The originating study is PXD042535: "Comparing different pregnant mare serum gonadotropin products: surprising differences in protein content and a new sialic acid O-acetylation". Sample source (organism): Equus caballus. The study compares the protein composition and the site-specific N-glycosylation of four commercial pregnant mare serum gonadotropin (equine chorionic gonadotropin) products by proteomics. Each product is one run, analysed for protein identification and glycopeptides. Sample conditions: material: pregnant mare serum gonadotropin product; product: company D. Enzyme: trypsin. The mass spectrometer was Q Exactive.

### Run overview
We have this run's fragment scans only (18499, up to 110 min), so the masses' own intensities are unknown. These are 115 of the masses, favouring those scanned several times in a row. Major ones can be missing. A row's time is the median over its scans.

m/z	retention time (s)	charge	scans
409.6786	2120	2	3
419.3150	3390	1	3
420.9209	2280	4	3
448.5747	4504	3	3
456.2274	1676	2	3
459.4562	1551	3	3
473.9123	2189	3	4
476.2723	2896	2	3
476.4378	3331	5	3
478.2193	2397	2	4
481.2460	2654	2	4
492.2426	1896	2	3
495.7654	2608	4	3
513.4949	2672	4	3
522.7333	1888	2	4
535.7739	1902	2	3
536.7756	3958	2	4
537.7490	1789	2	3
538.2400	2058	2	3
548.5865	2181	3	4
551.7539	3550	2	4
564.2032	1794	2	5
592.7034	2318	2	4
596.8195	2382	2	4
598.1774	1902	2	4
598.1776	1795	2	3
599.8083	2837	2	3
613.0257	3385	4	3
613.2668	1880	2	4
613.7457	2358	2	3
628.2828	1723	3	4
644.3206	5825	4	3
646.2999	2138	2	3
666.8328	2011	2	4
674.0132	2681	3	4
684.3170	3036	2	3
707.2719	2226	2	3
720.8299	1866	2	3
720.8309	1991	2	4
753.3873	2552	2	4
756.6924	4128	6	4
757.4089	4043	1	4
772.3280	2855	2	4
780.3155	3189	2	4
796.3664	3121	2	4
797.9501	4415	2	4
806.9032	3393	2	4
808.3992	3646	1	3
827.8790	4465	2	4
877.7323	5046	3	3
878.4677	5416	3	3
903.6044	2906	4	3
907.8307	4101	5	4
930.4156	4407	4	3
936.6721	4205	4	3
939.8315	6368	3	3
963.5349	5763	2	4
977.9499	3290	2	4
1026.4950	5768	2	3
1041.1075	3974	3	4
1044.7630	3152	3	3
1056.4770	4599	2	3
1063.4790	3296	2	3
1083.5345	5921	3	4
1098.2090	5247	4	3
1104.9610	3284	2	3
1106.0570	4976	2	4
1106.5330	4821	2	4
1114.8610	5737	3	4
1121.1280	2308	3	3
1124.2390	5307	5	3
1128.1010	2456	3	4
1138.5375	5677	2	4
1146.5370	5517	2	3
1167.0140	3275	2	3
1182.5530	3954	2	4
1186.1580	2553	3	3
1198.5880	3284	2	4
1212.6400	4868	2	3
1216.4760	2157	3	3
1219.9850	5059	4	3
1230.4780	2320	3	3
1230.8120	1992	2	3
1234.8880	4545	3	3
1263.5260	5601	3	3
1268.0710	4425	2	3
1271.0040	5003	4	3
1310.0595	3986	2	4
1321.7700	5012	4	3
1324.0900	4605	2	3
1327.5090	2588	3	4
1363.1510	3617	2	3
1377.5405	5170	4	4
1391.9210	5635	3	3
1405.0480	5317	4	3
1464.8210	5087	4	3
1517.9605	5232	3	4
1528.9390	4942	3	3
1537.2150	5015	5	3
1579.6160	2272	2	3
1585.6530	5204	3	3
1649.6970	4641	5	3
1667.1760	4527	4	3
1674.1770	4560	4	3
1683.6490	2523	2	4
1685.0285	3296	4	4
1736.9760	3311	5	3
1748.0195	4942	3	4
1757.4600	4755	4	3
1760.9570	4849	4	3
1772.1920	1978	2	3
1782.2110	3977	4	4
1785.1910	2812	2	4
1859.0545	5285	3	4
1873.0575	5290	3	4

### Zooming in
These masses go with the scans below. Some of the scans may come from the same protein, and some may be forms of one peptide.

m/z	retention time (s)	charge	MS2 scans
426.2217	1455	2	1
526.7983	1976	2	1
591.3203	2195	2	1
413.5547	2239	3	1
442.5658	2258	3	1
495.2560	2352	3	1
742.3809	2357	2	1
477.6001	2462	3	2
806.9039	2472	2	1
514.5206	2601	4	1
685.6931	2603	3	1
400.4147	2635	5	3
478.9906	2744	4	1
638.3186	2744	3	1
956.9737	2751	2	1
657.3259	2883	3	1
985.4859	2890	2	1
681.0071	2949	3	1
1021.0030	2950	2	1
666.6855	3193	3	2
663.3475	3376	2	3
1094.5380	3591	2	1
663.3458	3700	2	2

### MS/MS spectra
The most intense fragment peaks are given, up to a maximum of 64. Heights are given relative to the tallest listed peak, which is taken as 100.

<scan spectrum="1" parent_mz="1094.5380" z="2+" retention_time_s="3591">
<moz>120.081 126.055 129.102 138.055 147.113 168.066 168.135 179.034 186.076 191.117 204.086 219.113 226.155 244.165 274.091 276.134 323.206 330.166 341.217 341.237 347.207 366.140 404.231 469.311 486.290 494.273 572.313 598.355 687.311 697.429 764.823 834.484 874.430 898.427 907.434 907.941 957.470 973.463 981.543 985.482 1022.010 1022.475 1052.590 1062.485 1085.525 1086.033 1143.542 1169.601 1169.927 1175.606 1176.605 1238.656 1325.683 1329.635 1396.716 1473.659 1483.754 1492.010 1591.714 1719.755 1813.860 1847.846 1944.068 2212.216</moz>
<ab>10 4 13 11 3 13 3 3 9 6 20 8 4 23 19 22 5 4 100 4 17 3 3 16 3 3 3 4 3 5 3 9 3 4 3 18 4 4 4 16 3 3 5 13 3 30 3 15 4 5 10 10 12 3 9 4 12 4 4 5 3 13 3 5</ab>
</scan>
Suggested sequence: FAGVGSGESASGEAFHVEKPPK (very high)
Source protein: Alpha-2-HS-glycoprotein (AHSG, A0A5F5Q0V8)
Peak labels: [(341.22, "y3"), (1086.03, "precursor-NH3++"), (244.17, "y2"), (276.13, "b3"), (985.48, "y20++"), (469.31, "y4"), (129.10, "y1-H2O"), (1847.85, "b19"), (1483.75, "y14"), (1325.68, "y12"), (1238.66, "y11"), (120.08, "F immonium"), (834.48, "y7"), (1396.72, "y13"), (219.11, "b2"), (191.12, "a2"), (1719.76, "b18"), (1052.59, "y9"), (323.21, "y3-H2O"), (697.43, "y6"), (898.43, "y18-H2O++"), (598.36, "y5"), (226.16, "y2-H2O"), (981.54, "y8"), (1813.86, "y18"), (494.27, "internal HVEK"), (1085.53, "precursor-H2O++"), (907.43, "y18++"), (687.31, "b8-H2O"), (147.11, "y1")]

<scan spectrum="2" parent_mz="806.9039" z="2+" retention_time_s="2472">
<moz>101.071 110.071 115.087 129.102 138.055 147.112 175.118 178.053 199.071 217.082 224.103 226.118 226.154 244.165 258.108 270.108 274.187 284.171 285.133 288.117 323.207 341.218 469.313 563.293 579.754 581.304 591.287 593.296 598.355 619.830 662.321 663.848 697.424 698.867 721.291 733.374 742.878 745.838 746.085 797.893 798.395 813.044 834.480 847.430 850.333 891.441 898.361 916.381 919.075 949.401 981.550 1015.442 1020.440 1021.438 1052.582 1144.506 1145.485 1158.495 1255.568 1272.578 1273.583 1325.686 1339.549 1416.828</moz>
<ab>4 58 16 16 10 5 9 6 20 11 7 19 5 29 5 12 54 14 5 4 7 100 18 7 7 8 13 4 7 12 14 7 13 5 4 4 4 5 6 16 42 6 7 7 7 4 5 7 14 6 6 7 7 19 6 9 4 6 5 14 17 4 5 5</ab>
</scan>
Against scan 1, the neutral mass is about 575.27 Da lighter. The peaks in common include scan 1's y3, y4, y5, y6, y7, y8, y9 and y12. Moved by the same mass: scan 1's b18 to 1144.51 (b11 here), b19 to 1272.58 (b12 here).
Suggested sequence: ESASGEAFHVEKPPK (very high)
Source protein: Alpha-2-HS-glycoprotein (AHSG, A0A5F5Q0V8)
Peak labels: [(341.22, "y3"), (110.07, "H immonium"), (798.40, "precursor-NH3++"), (244.17, "y2"), (199.07, "b2-H2O"), (469.31, "y4"), (1273.58, "b12 13C"), (797.89, "precursor-H2O++"), (129.10, "y1-H2O"), (1272.58, "b12"), (697.42, "y6"), (619.83, "y11++"), (270.11, "b3-H2O"), (217.08, "b2"), (1144.51, "b11"), (834.48, "y7"), (323.21, "y3-H2O"), (598.36, "y5"), (916.38, "b9"), (1015.44, "b10"), (1052.58, "y9"), (981.55, "y8"), (1255.57, "b12-NH3"), (258.11, "internal GEA"), (285.13, "internal FH"), (898.36, "b9-H2O"), (226.15, "y2-H2O"), (147.11, "y1"), (698.87, "y13++"), (1325.69, "y12"), (733.37, "y14-H2O++"), (288.12, "b3")]

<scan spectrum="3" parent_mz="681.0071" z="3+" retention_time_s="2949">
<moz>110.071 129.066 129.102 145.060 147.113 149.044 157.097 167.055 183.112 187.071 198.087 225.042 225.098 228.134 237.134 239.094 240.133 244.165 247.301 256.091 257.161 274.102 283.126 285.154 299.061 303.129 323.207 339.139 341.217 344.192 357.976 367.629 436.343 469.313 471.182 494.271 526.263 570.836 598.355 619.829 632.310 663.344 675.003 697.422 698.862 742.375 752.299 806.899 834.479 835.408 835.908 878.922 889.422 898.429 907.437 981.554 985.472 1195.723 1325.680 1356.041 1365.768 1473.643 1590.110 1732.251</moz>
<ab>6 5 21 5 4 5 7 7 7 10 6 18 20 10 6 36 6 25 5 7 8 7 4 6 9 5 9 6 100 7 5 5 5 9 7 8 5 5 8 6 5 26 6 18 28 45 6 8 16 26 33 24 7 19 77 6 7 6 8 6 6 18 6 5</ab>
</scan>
Compared with scan 1, the neutral mass is about 147.06 Da lighter. Shared peaks include scan 1's y4, y5, y6, y7, y8, y12, y18++ and y20++.
Suggested sequence: AGVGSGESASGEAFHVEKPPK (very high)
Source protein: Alpha-2-HS-glycoprotein (AHSG, A0A5F5Q0V8)
Peak labels: [(341.22, "y3"), (907.44, "y18++"), (742.38, "y14++"), (835.91, "y16++ 13C"), (698.86, "y13++"), (663.34, "y12++"), (835.41, "y16++"), (244.17, "y2"), (878.92, "y17++"), (129.10, "y1-H2O"), (898.43, "y18-H2O++"), (697.42, "y6"), (834.48, "y7"), (228.13, "b3"), (187.07, "internal GE"), (469.31, "y4"), (323.21, "y3-H2O"), (494.27, "internal HVEK"), (598.36, "y5"), (1325.68, "y12"), (257.16, "a4"), (806.90, "y15++"), (985.47, "y20++"), (157.10, "internal GV"), (256.09, "internal SGE-H2O"), (274.10, "internal SGE"), (237.13, "internal HV"), (981.55, "y8"), (285.15, "b4"), (619.83, "y11++"), (110.07, "H immonium"), (675.00, "precursor-H2O+++"), (145.06, "internal GS"), (129.07, "b2"), (303.13, "internal SASG"), (147.11, "y1")]

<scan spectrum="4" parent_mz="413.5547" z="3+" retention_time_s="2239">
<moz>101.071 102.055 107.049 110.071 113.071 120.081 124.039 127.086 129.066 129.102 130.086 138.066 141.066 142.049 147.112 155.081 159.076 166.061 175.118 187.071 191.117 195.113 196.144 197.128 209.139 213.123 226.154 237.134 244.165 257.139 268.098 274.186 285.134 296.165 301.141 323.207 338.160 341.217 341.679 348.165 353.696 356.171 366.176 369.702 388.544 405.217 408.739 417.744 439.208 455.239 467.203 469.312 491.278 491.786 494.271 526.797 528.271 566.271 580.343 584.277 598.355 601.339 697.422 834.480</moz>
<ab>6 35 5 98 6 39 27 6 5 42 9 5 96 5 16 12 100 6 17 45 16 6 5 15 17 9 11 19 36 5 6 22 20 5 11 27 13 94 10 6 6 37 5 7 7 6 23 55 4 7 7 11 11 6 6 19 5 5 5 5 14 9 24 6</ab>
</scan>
Relative to scan 2, the neutral mass is about 374.15 Da lighter. The peaks in common include scan 2's y1, y2, y3, y4, y5, y6 and y7.
Suggested sequence: GEAFHVEKPPK (very high)
Source protein: Alpha-2-HS-glycoprotein (AHSG, A0A5F5Q0V8)
Peak labels: [(159.08, "a2"), (110.07, "H immonium"), (341.22, "y3"), (417.74, "y7++"), (187.07, "b2"), (129.10, "y1-H2O"), (120.08, "F immonium"), (356.17, "internal AFH"), (244.17, "y2"), (102.06, "E immonium"), (323.21, "y3-H2O"), (697.42, "y6"), (408.74, "y7-H2O++"), (285.13, "internal FH"), (526.80, "y9++"), (237.13, "internal HV"), (209.14, "internal HV-CO"), (147.11, "y1"), (598.36, "y5"), (491.28, "y8++"), (469.31, "y4"), (226.15, "y2-H2O"), (130.09, "y1-NH3"), (455.24, "internal AFHV"), (494.27, "internal HVEK"), (834.48, "y7"), (348.17, "internal HVE-H2O"), (195.11, "internal PP"), (580.34, "y5-H2O"), (366.18, "internal HVE"), (257.14, "internal FH-CO")]

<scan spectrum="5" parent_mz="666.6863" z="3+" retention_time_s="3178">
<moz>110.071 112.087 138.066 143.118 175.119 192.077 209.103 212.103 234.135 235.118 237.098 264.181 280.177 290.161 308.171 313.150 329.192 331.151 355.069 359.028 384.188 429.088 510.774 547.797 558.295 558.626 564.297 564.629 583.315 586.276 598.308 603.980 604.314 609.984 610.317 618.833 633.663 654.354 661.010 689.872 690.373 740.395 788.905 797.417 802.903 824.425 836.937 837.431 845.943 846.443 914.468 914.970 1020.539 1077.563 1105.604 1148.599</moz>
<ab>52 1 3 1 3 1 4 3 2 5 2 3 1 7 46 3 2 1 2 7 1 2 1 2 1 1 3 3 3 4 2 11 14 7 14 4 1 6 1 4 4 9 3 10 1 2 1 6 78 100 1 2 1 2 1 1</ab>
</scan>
Suggested sequence: VAHPNTAAAAGPVVRPC(cam)PGR (very high)
Source protein: Alpha-2-HS-glycoprotein (AHSG, A0A5F5Q0V8)
Peak labels: [(846.44, "y17++ 13C"), (845.94, "y17++"), (110.07, "H immonium"), (308.17, "b3"), (610.32, "y12-NH3++"), (797.42, "y16++"), (740.40, "y15++"), (609.98, "y18+++"), (290.16, "b3-H2O"), (837.43, "y17-NH3++"), (654.35, "y13++"), (235.12, "internal HP"), (209.10, "internal AH"), (586.28, "y5"), (690.37, "y14++ 13C"), (689.87, "y14++"), (618.83, "y12++"), (788.91, "y16-NH3++"), (212.10, "internal PN"), (564.63, "y17+++ 13C"), (175.12, "y1"), (583.32, "y11++"), (564.30, "y17+++"), (313.15, "internal PNT"), (824.43, "y7-NH3"), (1077.56, "y10-NH3"), (547.80, "y10++"), (329.19, "y3"), (914.97, "y18++ 13C"), (661.01, "precursor-NH3+++"), (633.66, "y19+++"), (384.19, "internal PNTA"), (836.94, "y17-H2O++"), (1020.54, "y9-NH3"), (112.09, "R-NH3 immonium"), (280.18, "a3"), (1148.60, "y11-NH3"), (143.12, "a2"), (510.77, "y9-NH3++"), (914.47, "y18++")]

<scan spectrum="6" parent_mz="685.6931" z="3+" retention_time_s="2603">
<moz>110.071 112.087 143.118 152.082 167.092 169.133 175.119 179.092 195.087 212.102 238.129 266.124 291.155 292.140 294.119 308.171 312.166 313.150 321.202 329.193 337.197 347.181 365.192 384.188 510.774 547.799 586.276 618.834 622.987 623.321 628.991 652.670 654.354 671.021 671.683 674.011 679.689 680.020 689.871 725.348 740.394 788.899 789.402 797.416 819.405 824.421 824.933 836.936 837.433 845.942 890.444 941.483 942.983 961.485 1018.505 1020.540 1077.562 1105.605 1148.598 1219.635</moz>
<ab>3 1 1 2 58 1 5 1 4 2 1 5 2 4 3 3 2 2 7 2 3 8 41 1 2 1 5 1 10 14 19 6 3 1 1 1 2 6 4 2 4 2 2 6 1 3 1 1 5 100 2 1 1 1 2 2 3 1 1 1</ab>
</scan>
Compared with scan 5, this peptide measures about 57.02 Da heavier. Recurring here: scan 5's y5, y10++, y12++, y13++, y14++, y15++, y16++ and y17++. Moved by the same mass, divided by the ion's charge: scan 5's b3 to 365.19, y18++ to 942.98, y18+++ to 628.99, y19+++ to 652.67.
Suggested sequence: VAH(cam)PNTAAAAGPVVRPC(cam)PGR (high) / (cam)-VAHPNTAAAAGPVVRPC(cam)PGR (very low)
Localization is not certain.
Source protein: Alpha-2-HS-glycoprotein (AHSG, A0A5F5Q0V8)
Peak labels, taking the likeliest candidate: [(845.94, "y17++"), (365.19, "b3"), (628.99, "y18+++"), (347.18, "b3-H2O"), (797.42, "y16++"), (680.02, "precursor-NH3+++"), (652.67, "y19+++"), (586.28, "y5"), (266.12, "internal AH(cam)"), (175.12, "y1"), (837.43, "y17-NH3++"), (740.39, "y15++"), (689.87, "y14++"), (292.14, "internal H(cam)P"), (824.42, "y7-NH3"), (1077.56, "y10-NH3"), (654.35, "y13++"), (110.07, "H immonium"), (337.20, "a3"), (212.10, "internal PN"), (329.19, "y3"), (1020.54, "y9-NH3"), (1018.51, "b11"), (890.44, "b9"), (313.15, "internal PNT"), (789.40, "y16-NH3++ 13C"), (725.35, "y6-NH3"), (788.90, "y16-NH3++"), (679.69, "precursor-H2O+++"), (312.17, "y3-NH3"), (510.77, "y9-NH3++"), (618.83, "y12++"), (112.09, "R-NH3 immonium"), (942.98, "y18++"), (961.49, "b10"), (1219.64, "y12-NH3"), (143.12, "a2"), (819.41, "b8"), (1148.60, "y11-NH3"), (836.94, "y17-H2O++"), (238.13, "internal AH(cam)-CO"), (547.80, "y10++"), (384.19, "internal PNTA")]

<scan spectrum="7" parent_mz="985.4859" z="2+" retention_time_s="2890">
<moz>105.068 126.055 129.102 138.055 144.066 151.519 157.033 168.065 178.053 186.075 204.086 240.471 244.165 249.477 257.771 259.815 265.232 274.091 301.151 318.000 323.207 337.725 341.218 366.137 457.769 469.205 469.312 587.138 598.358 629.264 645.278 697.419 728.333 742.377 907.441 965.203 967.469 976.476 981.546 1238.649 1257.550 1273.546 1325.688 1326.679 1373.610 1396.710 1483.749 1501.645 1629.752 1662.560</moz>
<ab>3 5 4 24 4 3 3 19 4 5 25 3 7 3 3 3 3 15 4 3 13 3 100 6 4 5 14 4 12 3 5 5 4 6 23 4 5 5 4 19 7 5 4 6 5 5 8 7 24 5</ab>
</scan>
Against scan 3, this peptide measures about 71.04 Da lighter. Recurring here: scan 3's y3, y4, y5, y6, y8, y12, y14++ and y18++.
Suggested sequence: GVGSGESASGEAFHVEKPPK (very high)
Source protein: Alpha-2-HS-glycoprotein (AHSG, A0A5F5Q0V8)
Peak labels: [(341.22, "y3"), (1629.75, "b17"), (907.44, "y18++"), (1238.65, "y11"), (469.31, "y4"), (323.21, "y3-H2O"), (598.36, "y5"), (1483.75, "y14"), (1501.65, "b16"), (244.17, "y2"), (742.38, "y14++"), (976.48, "precursor-H2O++"), (1396.71, "y13"), (1273.55, "b14"), (469.21, "b6-H2O"), (645.28, "b8"), (697.42, "y6"), (981.55, "y8"), (1325.69, "y12"), (301.15, "b4"), (129.10, "a2")]

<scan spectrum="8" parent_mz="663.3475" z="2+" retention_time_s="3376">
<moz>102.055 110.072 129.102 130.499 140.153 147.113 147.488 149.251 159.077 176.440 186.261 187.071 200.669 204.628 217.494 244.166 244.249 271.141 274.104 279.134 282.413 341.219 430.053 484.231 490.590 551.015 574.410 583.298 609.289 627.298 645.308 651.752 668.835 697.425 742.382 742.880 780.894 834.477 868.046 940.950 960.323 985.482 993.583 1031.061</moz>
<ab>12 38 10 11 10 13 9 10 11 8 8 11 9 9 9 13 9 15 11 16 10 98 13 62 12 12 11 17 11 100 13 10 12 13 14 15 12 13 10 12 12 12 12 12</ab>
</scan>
Relative to scan 4, this peptide measures about 87.04 Da heavier. Recurring here: that scan's y1, y2, y3, y6 and y7. Shifted by that mass: scan 4's b2 to 274.10 (b3 here).
Suggested sequence: SGEAFHVEKPPK (very high)
Source protein: Alpha-2-HS-glycoprotein (AHSG, A0A5F5Q0V8)
Peak labels: [(341.22, "y3"), (110.07, "H immonium"), (147.11, "y1"), (697.43, "y6"), (244.17, "y2"), (834.48, "y7"), (102.06, "E immonium"), (985.48, "b9"), (274.10, "b3"), (129.10, "y1-H2O")]

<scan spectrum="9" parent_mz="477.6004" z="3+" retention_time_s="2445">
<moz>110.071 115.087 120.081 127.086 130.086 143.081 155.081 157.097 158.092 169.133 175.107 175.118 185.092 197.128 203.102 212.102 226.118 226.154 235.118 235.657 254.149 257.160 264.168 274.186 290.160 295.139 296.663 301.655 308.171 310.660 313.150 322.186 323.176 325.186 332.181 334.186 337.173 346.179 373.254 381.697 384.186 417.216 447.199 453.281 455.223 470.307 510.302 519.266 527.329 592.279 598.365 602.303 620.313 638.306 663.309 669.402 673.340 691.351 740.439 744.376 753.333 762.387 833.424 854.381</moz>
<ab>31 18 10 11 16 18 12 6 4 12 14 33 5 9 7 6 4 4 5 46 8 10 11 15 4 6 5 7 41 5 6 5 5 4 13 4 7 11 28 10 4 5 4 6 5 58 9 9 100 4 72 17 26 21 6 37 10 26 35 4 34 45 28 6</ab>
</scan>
Relative to scan 5, this peptide measures about 567.26 Da lighter. The peaks in common include that scan's b3 and y1. Moved by the same mass, divided by the ion's charge: scan 5's y10++ to 264.17 (y5++ here).
Suggested sequence: VAHPNTAAAAGPVVR (very high)
Source protein: Alpha-2-HS-glycoprotein (AHSG, A0A5F5Q0V8)
Peak labels: [(527.33, "y5"), (598.37, "y6"), (470.31, "y4"), (235.66, "y4++"), (762.39, "b8"), (308.17, "b3"), (669.40, "y7"), (740.44, "y8"), (175.12, "y1"), (110.07, "H immonium"), (833.42, "b9"), (373.25, "y3"), (620.31, "b6"), (691.35, "b7"), (143.08, "internal AA"), (115.09, "internal AA-CO"), (602.30, "b6-H2O"), (274.19, "y2"), (155.08, "internal GP"), (169.13, "internal PV-CO"), (264.17, "y5++"), (127.09, "internal GP-CO"), (346.18, "b7++"), (673.34, "b7-H2O"), (257.16, "y2-NH3"), (381.70, "b8++"), (519.27, "b5"), (510.30, "y5-NH3"), (197.13, "internal PV"), (254.15, "internal GPV"), (337.17, "b7-H2O++"), (301.66, "b6-H2O++"), (453.28, "y4-NH3"), (212.10, "internal PN"), (313.15, "internal PNT"), (295.14, "internal PNT-H2O"), (455.22, "internal PNTAA"), (310.66, "b6++"), (235.12, "internal HP"), (417.22, "b9++"), (325.19, "internal AGPV"), (744.38, "b8-H2O"), (290.16, "b3-H2O"), (384.19, "internal PNTA"), (158.09, "y1-NH3"), (226.12, "internal AGP")]

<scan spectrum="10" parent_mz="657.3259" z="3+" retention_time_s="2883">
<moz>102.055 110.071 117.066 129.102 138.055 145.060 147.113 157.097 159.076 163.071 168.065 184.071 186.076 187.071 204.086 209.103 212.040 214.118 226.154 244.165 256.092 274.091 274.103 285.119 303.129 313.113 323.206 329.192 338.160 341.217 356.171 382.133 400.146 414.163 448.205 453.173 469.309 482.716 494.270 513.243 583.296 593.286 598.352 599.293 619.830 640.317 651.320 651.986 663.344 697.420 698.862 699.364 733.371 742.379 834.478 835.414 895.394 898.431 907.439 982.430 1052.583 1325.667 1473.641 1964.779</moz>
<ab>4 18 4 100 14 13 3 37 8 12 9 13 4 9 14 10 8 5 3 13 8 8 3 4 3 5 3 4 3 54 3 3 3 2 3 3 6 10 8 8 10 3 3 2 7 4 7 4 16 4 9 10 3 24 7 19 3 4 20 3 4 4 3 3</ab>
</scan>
Same neutral mass as scan 7, at another charge and at about the same time. Recurring here: that scan's y2, y3, y4, y5, y6, y12, y14++ and y18++.
Suggested sequence: GVGSGESASGEAFHVEKPPK (very high)
Source protein: Alpha-2-HS-glycoprotein (AHSG, A0A5F5Q0V8)
Peak labels: [(129.10, "a2"), (341.22, "y3"), (157.10, "b2"), (742.38, "y14++"), (907.44, "y18++"), (835.41, "y16++"), (110.07, "H immonium"), (663.34, "y12++"), (145.06, "internal GS"), (244.17, "y2"), (699.36, "y13++ 13C"), (698.86, "y13++"), (187.07, "internal GE"), (159.08, "internal SA"), (513.24, "internal FHVE"), (256.09, "internal SGE-H2O"), (494.27, "internal HVEK"), (651.32, "precursor-H2O+++"), (834.48, "y7"), (619.83, "y11++"), (469.31, "y4"), (214.12, "b3"), (117.07, "internal GS-CO"), (1052.58, "y9"), (1325.67, "y12"), (102.06, "E immonium"), (898.43, "y18-H2O++"), (697.42, "y6"), (147.11, "y1"), (274.10, "internal SGE"), (733.37, "y14-H2O++"), (356.17, "internal AFH"), (323.21, "y3-H2O"), (226.15, "y2-H2O"), (303.13, "internal SASG"), (598.35, "y5")]

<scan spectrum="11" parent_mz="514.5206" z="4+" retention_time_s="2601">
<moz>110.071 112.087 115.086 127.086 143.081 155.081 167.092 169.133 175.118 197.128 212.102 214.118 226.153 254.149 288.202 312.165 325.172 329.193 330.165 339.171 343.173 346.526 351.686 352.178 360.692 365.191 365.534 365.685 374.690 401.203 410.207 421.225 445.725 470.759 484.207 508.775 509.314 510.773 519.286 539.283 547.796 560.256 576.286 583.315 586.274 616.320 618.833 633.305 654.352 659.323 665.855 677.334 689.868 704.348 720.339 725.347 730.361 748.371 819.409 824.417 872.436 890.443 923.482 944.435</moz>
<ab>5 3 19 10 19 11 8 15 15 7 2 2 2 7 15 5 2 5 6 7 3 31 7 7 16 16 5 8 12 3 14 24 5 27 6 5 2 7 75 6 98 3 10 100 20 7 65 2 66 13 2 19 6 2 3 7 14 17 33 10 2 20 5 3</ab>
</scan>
Suggested sequence: VAH(cam)PNTAAAAGPVVRPC(cam)PGR (low) / (cam)-VAHPNTAAAAGPVVRPC(cam)PGR (very low)
Localization is not certain.
Source protein: Alpha-2-HS-glycoprotein (AHSG, A0A5F5Q0V8), if the peptide is right
Peak labels, taking the likeliest candidate: [(583.32, "y11++"), (547.80, "y10++"), (519.29, "y9++"), (654.35, "y13++"), (618.83, "y12++"), (819.41, "b8"), (346.53, "y9+++"), (470.76, "y8++"), (421.23, "y7++"), (586.27, "y5"), (890.44, "b9"), (677.33, "b6"), (143.08, "internal AA"), (115.09, "internal AA-CO"), (748.37, "b7"), (365.19, "b3"), (175.12, "y1"), (169.13, "internal PV-CO"), (410.21, "b8++"), (730.36, "b7-H2O"), (659.32, "b6-H2O"), (374.69, "b7++"), (155.08, "internal GP"), (127.09, "internal GP-CO"), (824.42, "y7-NH3"), (576.29, "b5"), (365.69, "b7-H2O++"), (339.17, "b6++"), (254.15, "internal GPV"), (510.77, "y9-NH3++"), (197.13, "internal PV"), (725.35, "y6-NH3"), (539.28, "y10-NH3++"), (689.87, "y14++"), (330.17, "b6-H2O++"), (365.53, "y10+++"), (110.07, "H immonium"), (445.73, "b9++"), (923.48, "y8-NH3"), (329.19, "y3"), (312.17, "y3-NH3"), (112.09, "R-NH3 immonium"), (401.20, "b8-H2O++"), (872.44, "b9-H2O"), (214.12, "internal AAA"), (212.10, "internal PN")]

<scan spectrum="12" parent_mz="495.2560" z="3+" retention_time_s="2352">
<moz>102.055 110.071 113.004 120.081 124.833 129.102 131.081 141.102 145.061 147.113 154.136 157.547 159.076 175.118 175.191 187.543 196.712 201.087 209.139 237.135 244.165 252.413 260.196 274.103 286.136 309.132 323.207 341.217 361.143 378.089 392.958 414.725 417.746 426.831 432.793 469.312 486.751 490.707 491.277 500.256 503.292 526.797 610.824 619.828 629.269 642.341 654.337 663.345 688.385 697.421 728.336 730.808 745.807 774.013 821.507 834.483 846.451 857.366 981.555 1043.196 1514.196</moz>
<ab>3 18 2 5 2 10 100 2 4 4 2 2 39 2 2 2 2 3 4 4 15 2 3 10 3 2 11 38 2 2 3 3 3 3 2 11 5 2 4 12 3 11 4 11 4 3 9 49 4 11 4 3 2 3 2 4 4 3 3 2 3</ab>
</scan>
Relative to scan 2, the neutral mass is about 129.05 Da lighter. Shared peaks include that scan's y1, y2, y3, y4, y6, y7, y8 and y11++. Shifted by that mass: that scan's b3 to 159.08 (b2 here).
Suggested sequence: SASGEAFHVEKPPK (very high)
Source protein: Alpha-2-HS-glycoprotein (AHSG, A0A5F5Q0V8)
Peak labels: [(131.08, "a2"), (663.35, "y12++"), (159.08, "b2"), (341.22, "y3"), (110.07, "H immonium"), (244.17, "y2"), (697.42, "y6"), (619.83, "y11++"), (469.31, "y4"), (323.21, "y3-H2O"), (526.80, "y9++"), (274.10, "internal SGE"), (129.10, "y1-H2O"), (654.34, "y12-H2O++"), (120.08, "F immonium"), (209.14, "internal HV-CO"), (237.14, "internal HV"), (147.11, "y1"), (610.82, "y11-H2O++"), (834.48, "y7"), (145.06, "internal SG"), (491.28, "y8++"), (201.09, "internal EA"), (981.56, "y8"), (102.06, "E immonium"), (417.75, "y7++")]

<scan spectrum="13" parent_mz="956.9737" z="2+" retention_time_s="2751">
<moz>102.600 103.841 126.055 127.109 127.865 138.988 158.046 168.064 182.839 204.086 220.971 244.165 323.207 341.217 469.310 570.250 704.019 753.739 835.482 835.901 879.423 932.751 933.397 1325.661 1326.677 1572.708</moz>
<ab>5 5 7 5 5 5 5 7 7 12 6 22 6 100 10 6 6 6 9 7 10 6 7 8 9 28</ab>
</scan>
Against scan 10, this peptide measures about 57.02 Da lighter. Shared peaks include that scan's y2, y3, y4 and y12.
Suggested sequence: VGSGESASGEAFHVEKPPK (low)
Source protein: Alpha-2-HS-glycoprotein (AHSG, A0A5F5Q0V8), if the peptide is right
Peak labels: [(341.22, "y3"), (1572.71, "b16"), (244.17, "y2"), (469.31, "y4"), (1325.66, "y12"), (323.21, "y3-H2O"), (570.25, "b7-H2O")]

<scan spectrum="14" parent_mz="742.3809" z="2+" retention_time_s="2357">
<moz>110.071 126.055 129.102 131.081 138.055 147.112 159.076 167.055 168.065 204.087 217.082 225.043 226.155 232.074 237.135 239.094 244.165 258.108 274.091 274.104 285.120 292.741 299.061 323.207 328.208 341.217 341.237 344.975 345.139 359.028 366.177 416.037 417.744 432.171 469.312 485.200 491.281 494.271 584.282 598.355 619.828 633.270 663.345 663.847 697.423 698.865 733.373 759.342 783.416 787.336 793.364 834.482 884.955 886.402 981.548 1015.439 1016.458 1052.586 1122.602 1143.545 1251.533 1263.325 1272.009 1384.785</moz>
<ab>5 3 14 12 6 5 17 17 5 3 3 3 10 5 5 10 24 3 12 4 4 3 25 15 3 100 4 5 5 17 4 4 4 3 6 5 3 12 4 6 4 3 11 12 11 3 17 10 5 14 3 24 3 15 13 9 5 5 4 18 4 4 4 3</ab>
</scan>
Same neutral mass as scan 12, in a different charge state and at about the same time. The peaks in common include that scan's y4, y6, y7, y7++, y8, y8++, y11++ and y12++.
Suggested sequence: SASGEAFHVEKPPK (very high)
Source protein: Alpha-2-HS-glycoprotein (AHSG, A0A5F5Q0V8)
Peak labels: [(341.22, "y3"), (834.48, "y7"), (244.17, "y2"), (1143.55, "b11"), (733.37, "precursor-H2O++"), (159.08, "b2"), (323.21, "y3-H2O"), (886.40, "b9"), (787.34, "b8"), (129.10, "y1-H2O"), (981.55, "y8"), (494.27, "internal HVEK"), (663.85, "y12++ 13C"), (131.08, "a2"), (697.42, "y6"), (663.35, "y12++"), (759.34, "a8"), (226.16, "y2-H2O"), (1015.44, "b10"), (598.36, "y5"), (469.31, "y4"), (110.07, "H immonium"), (345.14, "internal ASGE"), (1052.59, "y9"), (147.11, "y1"), (237.14, "internal HV"), (485.20, "b6-H2O"), (274.10, "internal SGE"), (619.83, "y11++"), (366.18, "internal HVE"), (417.74, "y7++"), (285.12, "b4-H2O"), (491.28, "y8++"), (698.87, "y13++"), (432.17, "b5"), (258.11, "internal GEA")]

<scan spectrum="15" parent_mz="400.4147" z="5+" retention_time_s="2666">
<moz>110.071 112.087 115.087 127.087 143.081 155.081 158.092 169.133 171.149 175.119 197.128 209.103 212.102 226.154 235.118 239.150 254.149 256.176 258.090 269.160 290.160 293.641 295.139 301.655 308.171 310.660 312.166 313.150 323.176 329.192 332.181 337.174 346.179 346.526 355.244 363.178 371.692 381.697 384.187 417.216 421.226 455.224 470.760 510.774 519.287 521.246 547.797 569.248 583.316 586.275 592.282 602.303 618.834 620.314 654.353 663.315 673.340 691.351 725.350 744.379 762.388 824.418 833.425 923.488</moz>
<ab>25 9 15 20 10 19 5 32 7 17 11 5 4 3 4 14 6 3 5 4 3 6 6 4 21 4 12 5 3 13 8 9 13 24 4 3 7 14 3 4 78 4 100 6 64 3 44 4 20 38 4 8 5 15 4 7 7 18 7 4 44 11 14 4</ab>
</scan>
The same neutral mass as scan 5, in a different charge state, but 9 min earlier. The peaks in common include scan 5's b3, y1, y3, y5, y10++, y11++, y12++ and y13++.
Suggested sequence: VAHPNTAAAAGPVVRPC(cam)PGR (very high)
Source protein: Alpha-2-HS-glycoprotein (AHSG, A0A5F5Q0V8)
Peak labels: [(470.76, "y8++"), (421.23, "y7++"), (519.29, "y9++"), (547.80, "y10++"), (762.39, "b8"), (586.28, "y5"), (169.13, "internal PV-CO"), (110.07, "H immonium"), (346.53, "y9+++"), (308.17, "b3"), (127.09, "internal GP-CO"), (583.32, "y11++"), (155.08, "internal GP"), (691.35, "b7"), (175.12, "y1"), (115.09, "internal AA-CO"), (620.31, "b6"), (381.70, "b8++"), (833.43, "b9"), (346.18, "b7++"), (329.19, "y3"), (312.17, "y3-NH3"), (824.42, "y7-NH3"), (197.13, "internal PV"), (143.08, "internal AA"), (112.09, "R-NH3 immonium"), (337.17, "b7-H2O++"), (602.30, "b6-H2O"), (725.35, "y6-NH3"), (371.69, "y6++"), (673.34, "b7-H2O"), (295.14, "internal PNT-H2O"), (293.64, "y5++"), (510.77, "y9-NH3++"), (254.15, "internal GPV"), (158.09, "y1-NH3"), (258.09, "internal PC(cam)"), (618.83, "y12++"), (313.15, "internal PNT"), (209.10, "internal AH"), (923.49, "y8-NH3"), (417.22, "b9++"), (212.10, "internal PN"), (654.35, "y13++"), (569.25, "y5-NH3"), (455.22, "internal PNTAA"), (310.66, "b6++"), (301.66, "b6-H2O++"), (355.24, "internal VVR"), (744.38, "b8-H2O"), (235.12, "internal HP"), (363.18, "y6-NH3++"), (290.16, "b3-H2O"), (256.18, "internal VR"), (384.19, "internal PNTA")]

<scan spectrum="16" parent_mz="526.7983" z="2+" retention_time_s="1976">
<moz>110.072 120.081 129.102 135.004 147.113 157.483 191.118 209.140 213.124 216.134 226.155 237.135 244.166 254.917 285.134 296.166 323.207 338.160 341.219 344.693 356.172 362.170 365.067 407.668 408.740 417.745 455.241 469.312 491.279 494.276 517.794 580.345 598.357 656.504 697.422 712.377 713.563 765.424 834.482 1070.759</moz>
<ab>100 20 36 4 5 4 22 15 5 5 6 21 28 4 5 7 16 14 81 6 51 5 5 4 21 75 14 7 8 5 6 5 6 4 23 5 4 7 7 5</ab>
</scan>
Relative to scan 4, this peptide measures about 186.06 Da lighter. Shared peaks include that scan's y2, y3, y4, y5, y6, y7, y7++ and y8++.
Suggested sequence: AFHVEKPPK (very high)
Source protein: Alpha-2-HS-glycoprotein (AHSG, A0A5F5Q0V8)
Peak labels: [(110.07, "H immonium"), (341.22, "y3"), (417.75, "y7++"), (356.17, "b3"), (129.10, "y1-H2O"), (244.17, "y2"), (697.42, "y6"), (191.12, "a2"), (408.74, "y7-H2O++"), (237.14, "internal HV"), (120.08, "F immonium"), (323.21, "y3-H2O"), (209.14, "internal HV-CO"), (455.24, "b4"), (338.16, "b3-H2O"), (491.28, "y8++"), (469.31, "y4"), (834.48, "y7"), (598.36, "y5"), (517.79, "precursor-H2O++"), (226.16, "y2-H2O"), (494.28, "internal HVEK"), (712.38, "b6"), (580.35, "y5-H2O"), (285.13, "internal FH"), (147.11, "y1")]

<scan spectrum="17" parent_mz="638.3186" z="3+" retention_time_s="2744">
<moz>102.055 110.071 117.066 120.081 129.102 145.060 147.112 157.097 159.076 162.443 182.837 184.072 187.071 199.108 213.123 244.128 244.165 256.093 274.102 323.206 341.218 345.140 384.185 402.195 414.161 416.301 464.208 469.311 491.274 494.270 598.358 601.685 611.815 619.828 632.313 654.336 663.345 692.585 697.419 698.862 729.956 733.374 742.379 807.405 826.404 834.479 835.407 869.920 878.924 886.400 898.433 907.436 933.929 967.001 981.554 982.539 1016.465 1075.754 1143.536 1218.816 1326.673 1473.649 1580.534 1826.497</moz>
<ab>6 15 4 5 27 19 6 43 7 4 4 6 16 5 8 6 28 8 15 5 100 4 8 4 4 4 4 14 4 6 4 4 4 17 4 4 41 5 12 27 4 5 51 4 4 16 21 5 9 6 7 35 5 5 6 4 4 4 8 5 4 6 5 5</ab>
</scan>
Relative to scan 10, this peptide measures about 57.02 Da lighter. Recurring here: scan 10's y5, y6, y7, y11++, y12++, y13++, y14++ and y18++. Moved by the same mass: scan 10's b3 to 157.10 (b2 here).
Suggested sequence: VGSGESASGEAFHVEKPPK (very high)
Source protein: Alpha-2-HS-glycoprotein (AHSG, A0A5F5Q0V8)
Peak labels: [(341.22, "y3"), (742.38, "y14++"), (157.10, "b2"), (663.35, "y12++"), (907.44, "y18++"), (244.17, "y2"), (698.86, "y13++"), (129.10, "a2"), (145.06, "internal GS"), (619.83, "y11++"), (187.07, "internal GE"), (834.48, "y7"), (110.07, "H immonium"), (274.10, "internal SGE"), (469.31, "y4"), (697.42, "y6"), (878.92, "y17++"), (256.09, "internal SGE-H2O"), (898.43, "y18-H2O++"), (159.08, "internal SA"), (147.11, "y1"), (981.55, "y8"), (102.06, "E immonium"), (494.27, "internal HVEK"), (244.13, "b3"), (733.37, "y14-H2O++"), (120.08, "F immonium"), (869.92, "y17-H2O++"), (323.21, "y3-H2O"), (654.34, "y12-H2O++"), (117.07, "internal GS-CO"), (345.14, "internal GESA"), (598.36, "y5"), (491.27, "y8++"), (632.31, "precursor-H2O+++")]

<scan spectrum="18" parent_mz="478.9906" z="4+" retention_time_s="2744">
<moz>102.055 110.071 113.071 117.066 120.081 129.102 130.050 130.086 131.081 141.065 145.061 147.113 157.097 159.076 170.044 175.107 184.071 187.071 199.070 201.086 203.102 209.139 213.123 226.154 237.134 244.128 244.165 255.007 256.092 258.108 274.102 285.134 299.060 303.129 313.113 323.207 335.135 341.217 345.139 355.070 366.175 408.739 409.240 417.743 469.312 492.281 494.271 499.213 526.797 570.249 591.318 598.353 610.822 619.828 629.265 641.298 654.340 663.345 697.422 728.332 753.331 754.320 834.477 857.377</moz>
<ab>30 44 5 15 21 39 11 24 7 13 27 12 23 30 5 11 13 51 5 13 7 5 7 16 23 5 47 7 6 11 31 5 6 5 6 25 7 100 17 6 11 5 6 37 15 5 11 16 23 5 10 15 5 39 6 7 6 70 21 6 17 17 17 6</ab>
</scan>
The same neutral mass as scan 17, at another charge and at about the same time. Shared peaks include that scan's y2, y3, y4, y5, y6, y7, y11++ and y12++.
Suggested sequence: VGSGESASGEAFHVEKPPK (very high)
Source protein: Alpha-2-HS-glycoprotein (AHSG, A0A5F5Q0V8)
Peak labels: [(341.22, "y3"), (663.35, "y12++"), (187.07, "internal GE"), (244.17, "y2"), (110.07, "H immonium"), (129.10, "a2"), (619.83, "y11++"), (417.74, "y7++"), (274.10, "internal SGE"), (102.06, "E immonium"), (159.08, "internal SA"), (145.06, "internal GS"), (323.21, "y3-H2O"), (130.09, "y1-NH3"), (237.13, "internal HV"), (157.10, "b2"), (526.80, "y9++"), (697.42, "y6"), (120.08, "F immonium"), (834.48, "y7"), (345.14, "internal GESA"), (226.15, "y2-H2O"), (499.21, "b6-H2O"), (598.35, "y5"), (117.07, "internal GS-CO"), (469.31, "y4"), (201.09, "internal EA"), (141.07, "internal SA-H2O"), (147.11, "y1"), (258.11, "internal GEA"), (494.27, "internal HVEK"), (366.18, "internal HVE"), (591.32, "y10++"), (131.08, "internal SA-CO"), (256.09, "internal SGE-H2O"), (654.34, "y12-H2O++"), (303.13, "internal SASG"), (285.13, "internal FH"), (408.74, "y7-H2O++"), (610.82, "y11-H2O++"), (244.13, "b3"), (570.25, "b7-H2O"), (209.14, "internal HV-CO")]

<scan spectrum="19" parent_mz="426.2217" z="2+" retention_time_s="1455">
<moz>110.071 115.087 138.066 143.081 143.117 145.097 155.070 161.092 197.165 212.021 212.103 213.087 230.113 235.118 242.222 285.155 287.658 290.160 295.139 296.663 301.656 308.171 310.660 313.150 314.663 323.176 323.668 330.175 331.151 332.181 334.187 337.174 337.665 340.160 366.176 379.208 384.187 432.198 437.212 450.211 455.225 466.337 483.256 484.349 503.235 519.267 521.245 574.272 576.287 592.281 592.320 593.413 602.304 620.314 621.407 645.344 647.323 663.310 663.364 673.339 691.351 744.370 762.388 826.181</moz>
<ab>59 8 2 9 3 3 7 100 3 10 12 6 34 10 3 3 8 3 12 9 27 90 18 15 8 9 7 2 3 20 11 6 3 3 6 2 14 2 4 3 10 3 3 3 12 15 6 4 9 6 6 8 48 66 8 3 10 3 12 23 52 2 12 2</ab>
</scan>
Compared with scan 9, the neutral mass is about 579.35 Da lighter. The peaks in common include that scan's b3, b5, b6, b6++, b7 and b8. Moved by the same mass: scan 9's y8 to 161.09 (y2 here).
Suggested sequence: VAHPNTAAA (very high)
Source protein: Alpha-2-HS-glycoprotein (AHSG, A0A5F5Q0V8)
Peak labels: [(161.09, "y2"), (308.17, "b3"), (620.31, "b6"), (110.07, "H immonium"), (691.35, "b7"), (602.30, "b6-H2O"), (301.66, "b6-H2O++"), (673.34, "b7-H2O"), (310.66, "b6++"), (519.27, "b5"), (313.15, "internal PNT"), (384.19, "internal PNTA"), (762.39, "b8"), (212.10, "internal PN"), (295.14, "internal PNT-H2O"), (235.12, "internal HP"), (455.23, "internal PNTAA"), (143.08, "y2-H2O"), (337.17, "b7-H2O++"), (592.32, "a6"), (143.12, "a2"), (290.16, "b3-H2O"), (450.21, "internal HPNT"), (337.67, "b7-NH3++"), (744.37, "b8-H2O")]

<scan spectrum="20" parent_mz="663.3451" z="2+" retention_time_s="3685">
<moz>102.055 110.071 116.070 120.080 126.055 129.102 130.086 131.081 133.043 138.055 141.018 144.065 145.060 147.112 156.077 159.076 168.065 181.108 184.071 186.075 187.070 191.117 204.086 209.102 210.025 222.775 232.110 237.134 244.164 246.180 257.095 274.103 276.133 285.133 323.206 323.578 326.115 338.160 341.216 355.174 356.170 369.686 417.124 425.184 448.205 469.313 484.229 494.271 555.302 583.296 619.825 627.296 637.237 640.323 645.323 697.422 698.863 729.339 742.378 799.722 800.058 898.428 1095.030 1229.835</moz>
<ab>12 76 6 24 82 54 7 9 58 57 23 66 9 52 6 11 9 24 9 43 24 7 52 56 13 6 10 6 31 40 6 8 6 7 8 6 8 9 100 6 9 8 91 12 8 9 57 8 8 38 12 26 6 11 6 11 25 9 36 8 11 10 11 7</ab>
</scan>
The same precursor as scan 8, but 5 min later. The peaks in common include that scan's b3, y1, y2, y3 and y6.
Suggested sequence: SGEAFHVEKPPK (very high)
Source protein: Alpha-2-HS-glycoprotein (AHSG, A0A5F5Q0V8)
Peak labels: [(341.22, "y3"), (110.07, "H immonium"), (484.23, "b9-H2O++"), (129.10, "y1-H2O"), (147.11, "y1"), (244.16, "y2"), (120.08, "F immonium"), (102.06, "E immonium"), (619.83, "y11++"), (697.42, "y6"), (356.17, "internal AFH"), (469.31, "y4"), (145.06, "b2"), (494.27, "internal HVEK"), (323.21, "y3-H2O"), (274.10, "b3"), (130.09, "y1-NH3")]

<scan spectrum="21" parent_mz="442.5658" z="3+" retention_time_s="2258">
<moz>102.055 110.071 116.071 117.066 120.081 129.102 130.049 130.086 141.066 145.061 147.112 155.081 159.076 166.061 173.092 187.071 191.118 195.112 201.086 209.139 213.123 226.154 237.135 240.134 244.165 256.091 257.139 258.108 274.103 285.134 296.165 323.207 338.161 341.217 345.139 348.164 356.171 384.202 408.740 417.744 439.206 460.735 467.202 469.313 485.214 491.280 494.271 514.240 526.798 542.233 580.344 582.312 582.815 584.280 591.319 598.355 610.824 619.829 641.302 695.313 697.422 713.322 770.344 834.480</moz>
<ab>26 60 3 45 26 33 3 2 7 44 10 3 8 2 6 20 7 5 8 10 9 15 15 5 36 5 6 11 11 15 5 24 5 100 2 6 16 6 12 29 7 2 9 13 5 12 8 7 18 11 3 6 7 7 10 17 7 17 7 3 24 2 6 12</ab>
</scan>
Same neutral mass as scan 20, at another charge, but 24 min earlier. Recurring here: scan 20's b2, b3, y1, y2, y3, y4, y6 and y11++.
Suggested sequence: SGEAFHVEKPPK (very high)
Source protein: Alpha-2-HS-glycoprotein (AHSG, A0A5F5Q0V8)
Peak labels: [(341.22, "y3"), (110.07, "H immonium"), (117.07, "a2"), (145.06, "b2"), (244.17, "y2"), (129.10, "y1-H2O"), (417.74, "y7++"), (102.06, "E immonium"), (120.08, "F immonium"), (697.42, "y6"), (323.21, "y3-H2O"), (187.07, "internal GE"), (526.80, "y9++"), (598.36, "y5"), (619.83, "y11++"), (356.17, "internal AFH"), (226.15, "y2-H2O"), (237.14, "internal HV"), (285.13, "internal FH"), (469.31, "y4"), (834.48, "y7"), (408.74, "y7-H2O++"), (491.28, "y8++"), (258.11, "internal GEA"), (274.10, "b3"), (147.11, "y1"), (209.14, "internal HV-CO"), (591.32, "y10++"), (494.27, "internal HVEK"), (201.09, "internal EA"), (159.08, "internal GE-CO"), (610.82, "y11-H2O++"), (582.82, "y10-H2O++ 13C"), (384.20, "internal FHV"), (257.14, "internal FH-CO"), (582.31, "y10-H2O++"), (173.09, "internal EA-CO"), (485.21, "internal EAFH"), (195.11, "internal PP"), (256.09, "b3-H2O"), (580.34, "y5-H2O"), (345.14, "b4"), (130.09, "y1-NH3")]

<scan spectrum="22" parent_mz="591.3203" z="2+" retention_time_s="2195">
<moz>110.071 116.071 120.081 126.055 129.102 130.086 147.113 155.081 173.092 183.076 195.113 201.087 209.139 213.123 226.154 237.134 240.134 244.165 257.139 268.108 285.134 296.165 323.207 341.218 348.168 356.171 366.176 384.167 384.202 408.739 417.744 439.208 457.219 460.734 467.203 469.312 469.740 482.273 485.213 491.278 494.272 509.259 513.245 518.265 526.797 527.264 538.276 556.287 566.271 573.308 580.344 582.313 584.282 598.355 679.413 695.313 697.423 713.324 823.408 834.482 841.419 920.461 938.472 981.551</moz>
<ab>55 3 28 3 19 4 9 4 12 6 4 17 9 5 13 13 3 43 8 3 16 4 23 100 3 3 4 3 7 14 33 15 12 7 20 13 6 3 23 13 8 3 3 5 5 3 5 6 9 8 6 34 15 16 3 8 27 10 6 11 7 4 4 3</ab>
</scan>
Compared with scan 4, this peptide measures about 57.02 Da lighter. Shared peaks include that scan's y3, y4, y5, y6, y7, y7++, y8++ and y9++.
Suggested sequence: EAFHVEKPPK (very high)
Source protein: Alpha-2-HS-glycoprotein (AHSG, A0A5F5Q0V8)
Peak labels: [(341.22, "y3"), (110.07, "H immonium"), (244.17, "y2"), (582.31, "precursor-H2O++"), (417.74, "y7++"), (120.08, "F immonium"), (697.42, "y6"), (323.21, "y3-H2O"), (485.21, "b4"), (467.20, "b4-H2O"), (129.10, "y1-H2O"), (201.09, "b2"), (285.13, "internal FH"), (598.36, "y5"), (584.28, "b5"), (408.74, "y7-H2O++"), (491.28, "y8++"), (237.13, "internal HV"), (226.15, "y2-H2O"), (469.31, "y4"), (173.09, "a2"), (457.22, "a4"), (834.48, "y7"), (713.32, "b6"), (209.14, "internal HV-CO"), (147.11, "y1"), (566.27, "b5-H2O"), (695.31, "b6-H2O"), (257.14, "internal FH-CO"), (494.27, "internal HVEK"), (384.20, "internal FHV"), (841.42, "b7"), (460.73, "b8-H2O++"), (823.41, "b7-H2O"), (556.29, "a5"), (183.08, "b2-H2O"), (469.74, "b8++"), (580.34, "y5-H2O"), (518.27, "b9++"), (526.80, "y9++"), (920.46, "b8-H2O"), (938.47, "b8"), (366.18, "internal HVE"), (195.11, "internal PP"), (130.09, "y1-NH3"), (509.26, "b9-H2O++"), (482.27, "y8-H2O++"), (348.17, "internal HVE-H2O"), (679.41, "y6-H2O"), (356.17, "internal AFH"), (513.25, "internal FHVE"), (981.55, "y8")]

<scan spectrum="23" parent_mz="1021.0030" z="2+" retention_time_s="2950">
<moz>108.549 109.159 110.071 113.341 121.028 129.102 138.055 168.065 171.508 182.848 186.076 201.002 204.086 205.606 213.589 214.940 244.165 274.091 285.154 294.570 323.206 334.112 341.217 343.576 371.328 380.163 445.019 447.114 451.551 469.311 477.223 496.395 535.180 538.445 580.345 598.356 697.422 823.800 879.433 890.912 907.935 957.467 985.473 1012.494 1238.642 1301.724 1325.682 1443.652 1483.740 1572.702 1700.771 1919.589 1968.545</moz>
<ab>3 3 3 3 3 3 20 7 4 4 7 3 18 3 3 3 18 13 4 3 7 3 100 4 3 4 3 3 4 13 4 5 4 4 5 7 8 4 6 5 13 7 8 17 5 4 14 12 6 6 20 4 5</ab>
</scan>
Same neutral mass as scan 3, in a different charge state and at about the same time. Recurring here: scan 3's b4, y2, y3, y4, y5, y6, y12 and y20++.
Suggested sequence: AGVGSGESASGEAFHVEKPPK (very high)
Source protein: Alpha-2-HS-glycoprotein (AHSG, A0A5F5Q0V8)
Peak labels: [(341.22, "y3"), (1700.77, "b18"), (244.17, "y2"), (1012.49, "precursor-NH3++"), (1325.68, "y12"), (469.31, "y4"), (1443.65, "b16"), (985.47, "y20++"), (697.42, "y6"), (323.21, "y3-H2O"), (598.36, "y5"), (1572.70, "b17"), (1483.74, "y14"), (1238.64, "y11"), (890.91, "b19-NH3++"), (580.35, "y5-H2O"), (285.15, "b4"), (110.07, "H immonium"), (129.10, "y1-H2O")]

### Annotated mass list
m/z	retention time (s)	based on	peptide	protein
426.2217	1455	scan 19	VAHPNTAAA	AHSG
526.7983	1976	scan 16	AFHVEKPPK	AHSG
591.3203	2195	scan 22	EAFHVEKPPK	AHSG
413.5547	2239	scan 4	GEAFHVEKPPK	AHSG
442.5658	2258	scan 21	SGEAFHVEKPPK	AHSG
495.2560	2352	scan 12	SASGEAFHVEKPPK	AHSG
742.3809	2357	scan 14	SASGEAFHVEKPPK	AHSG
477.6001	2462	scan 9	VAHPNTAAAAGPVVR	AHSG
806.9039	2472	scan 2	ESASGEAFHVEKPPK	AHSG
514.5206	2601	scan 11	VAH(cam)PNTAAAAGPVVRPC(cam)PGR (only a guess)	AHSG, if the peptide is right
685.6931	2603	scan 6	VAH(cam)PNTAAAAGPVVRPC(cam)PGR (site uncertain)	AHSG
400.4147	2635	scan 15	VAHPNTAAAAGPVVRPC(cam)PGR	AHSG
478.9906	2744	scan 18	VGSGESASGEAFHVEKPPK	AHSG
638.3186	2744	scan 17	VGSGESASGEAFHVEKPPK	AHSG
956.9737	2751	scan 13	VGSGESASGEAFHVEKPPK (uncertain)	AHSG, if the peptide is right
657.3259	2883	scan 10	GVGSGESASGEAFHVEKPPK	AHSG
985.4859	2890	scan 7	GVGSGESASGEAFHVEKPPK	AHSG
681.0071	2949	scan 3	AGVGSGESASGEAFHVEKPPK	AHSG
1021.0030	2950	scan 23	AGVGSGESASGEAFHVEKPPK	AHSG
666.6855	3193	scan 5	VAHPNTAAAAGPVVRPC(cam)PGR	AHSG
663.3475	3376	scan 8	SGEAFHVEKPPK	AHSG
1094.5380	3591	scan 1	FAGVGSGESASGEAFHVEKPPK	AHSG
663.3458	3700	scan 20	SGEAFHVEKPPK	AHSG

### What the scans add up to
- Scans 1, 2, 3, 4, 5, 6, 7, 8, 9, 10, 12, 14, 15, 16, 17, 18, 19, 20, 21, 22 and 23: 13 peptides of Alpha-2-HS-glycoprotein (AHSG, A0A5F5Q0V8). These scans cover residues 316-357 of its 363 residues. Scans 11 and 13 may belong here too.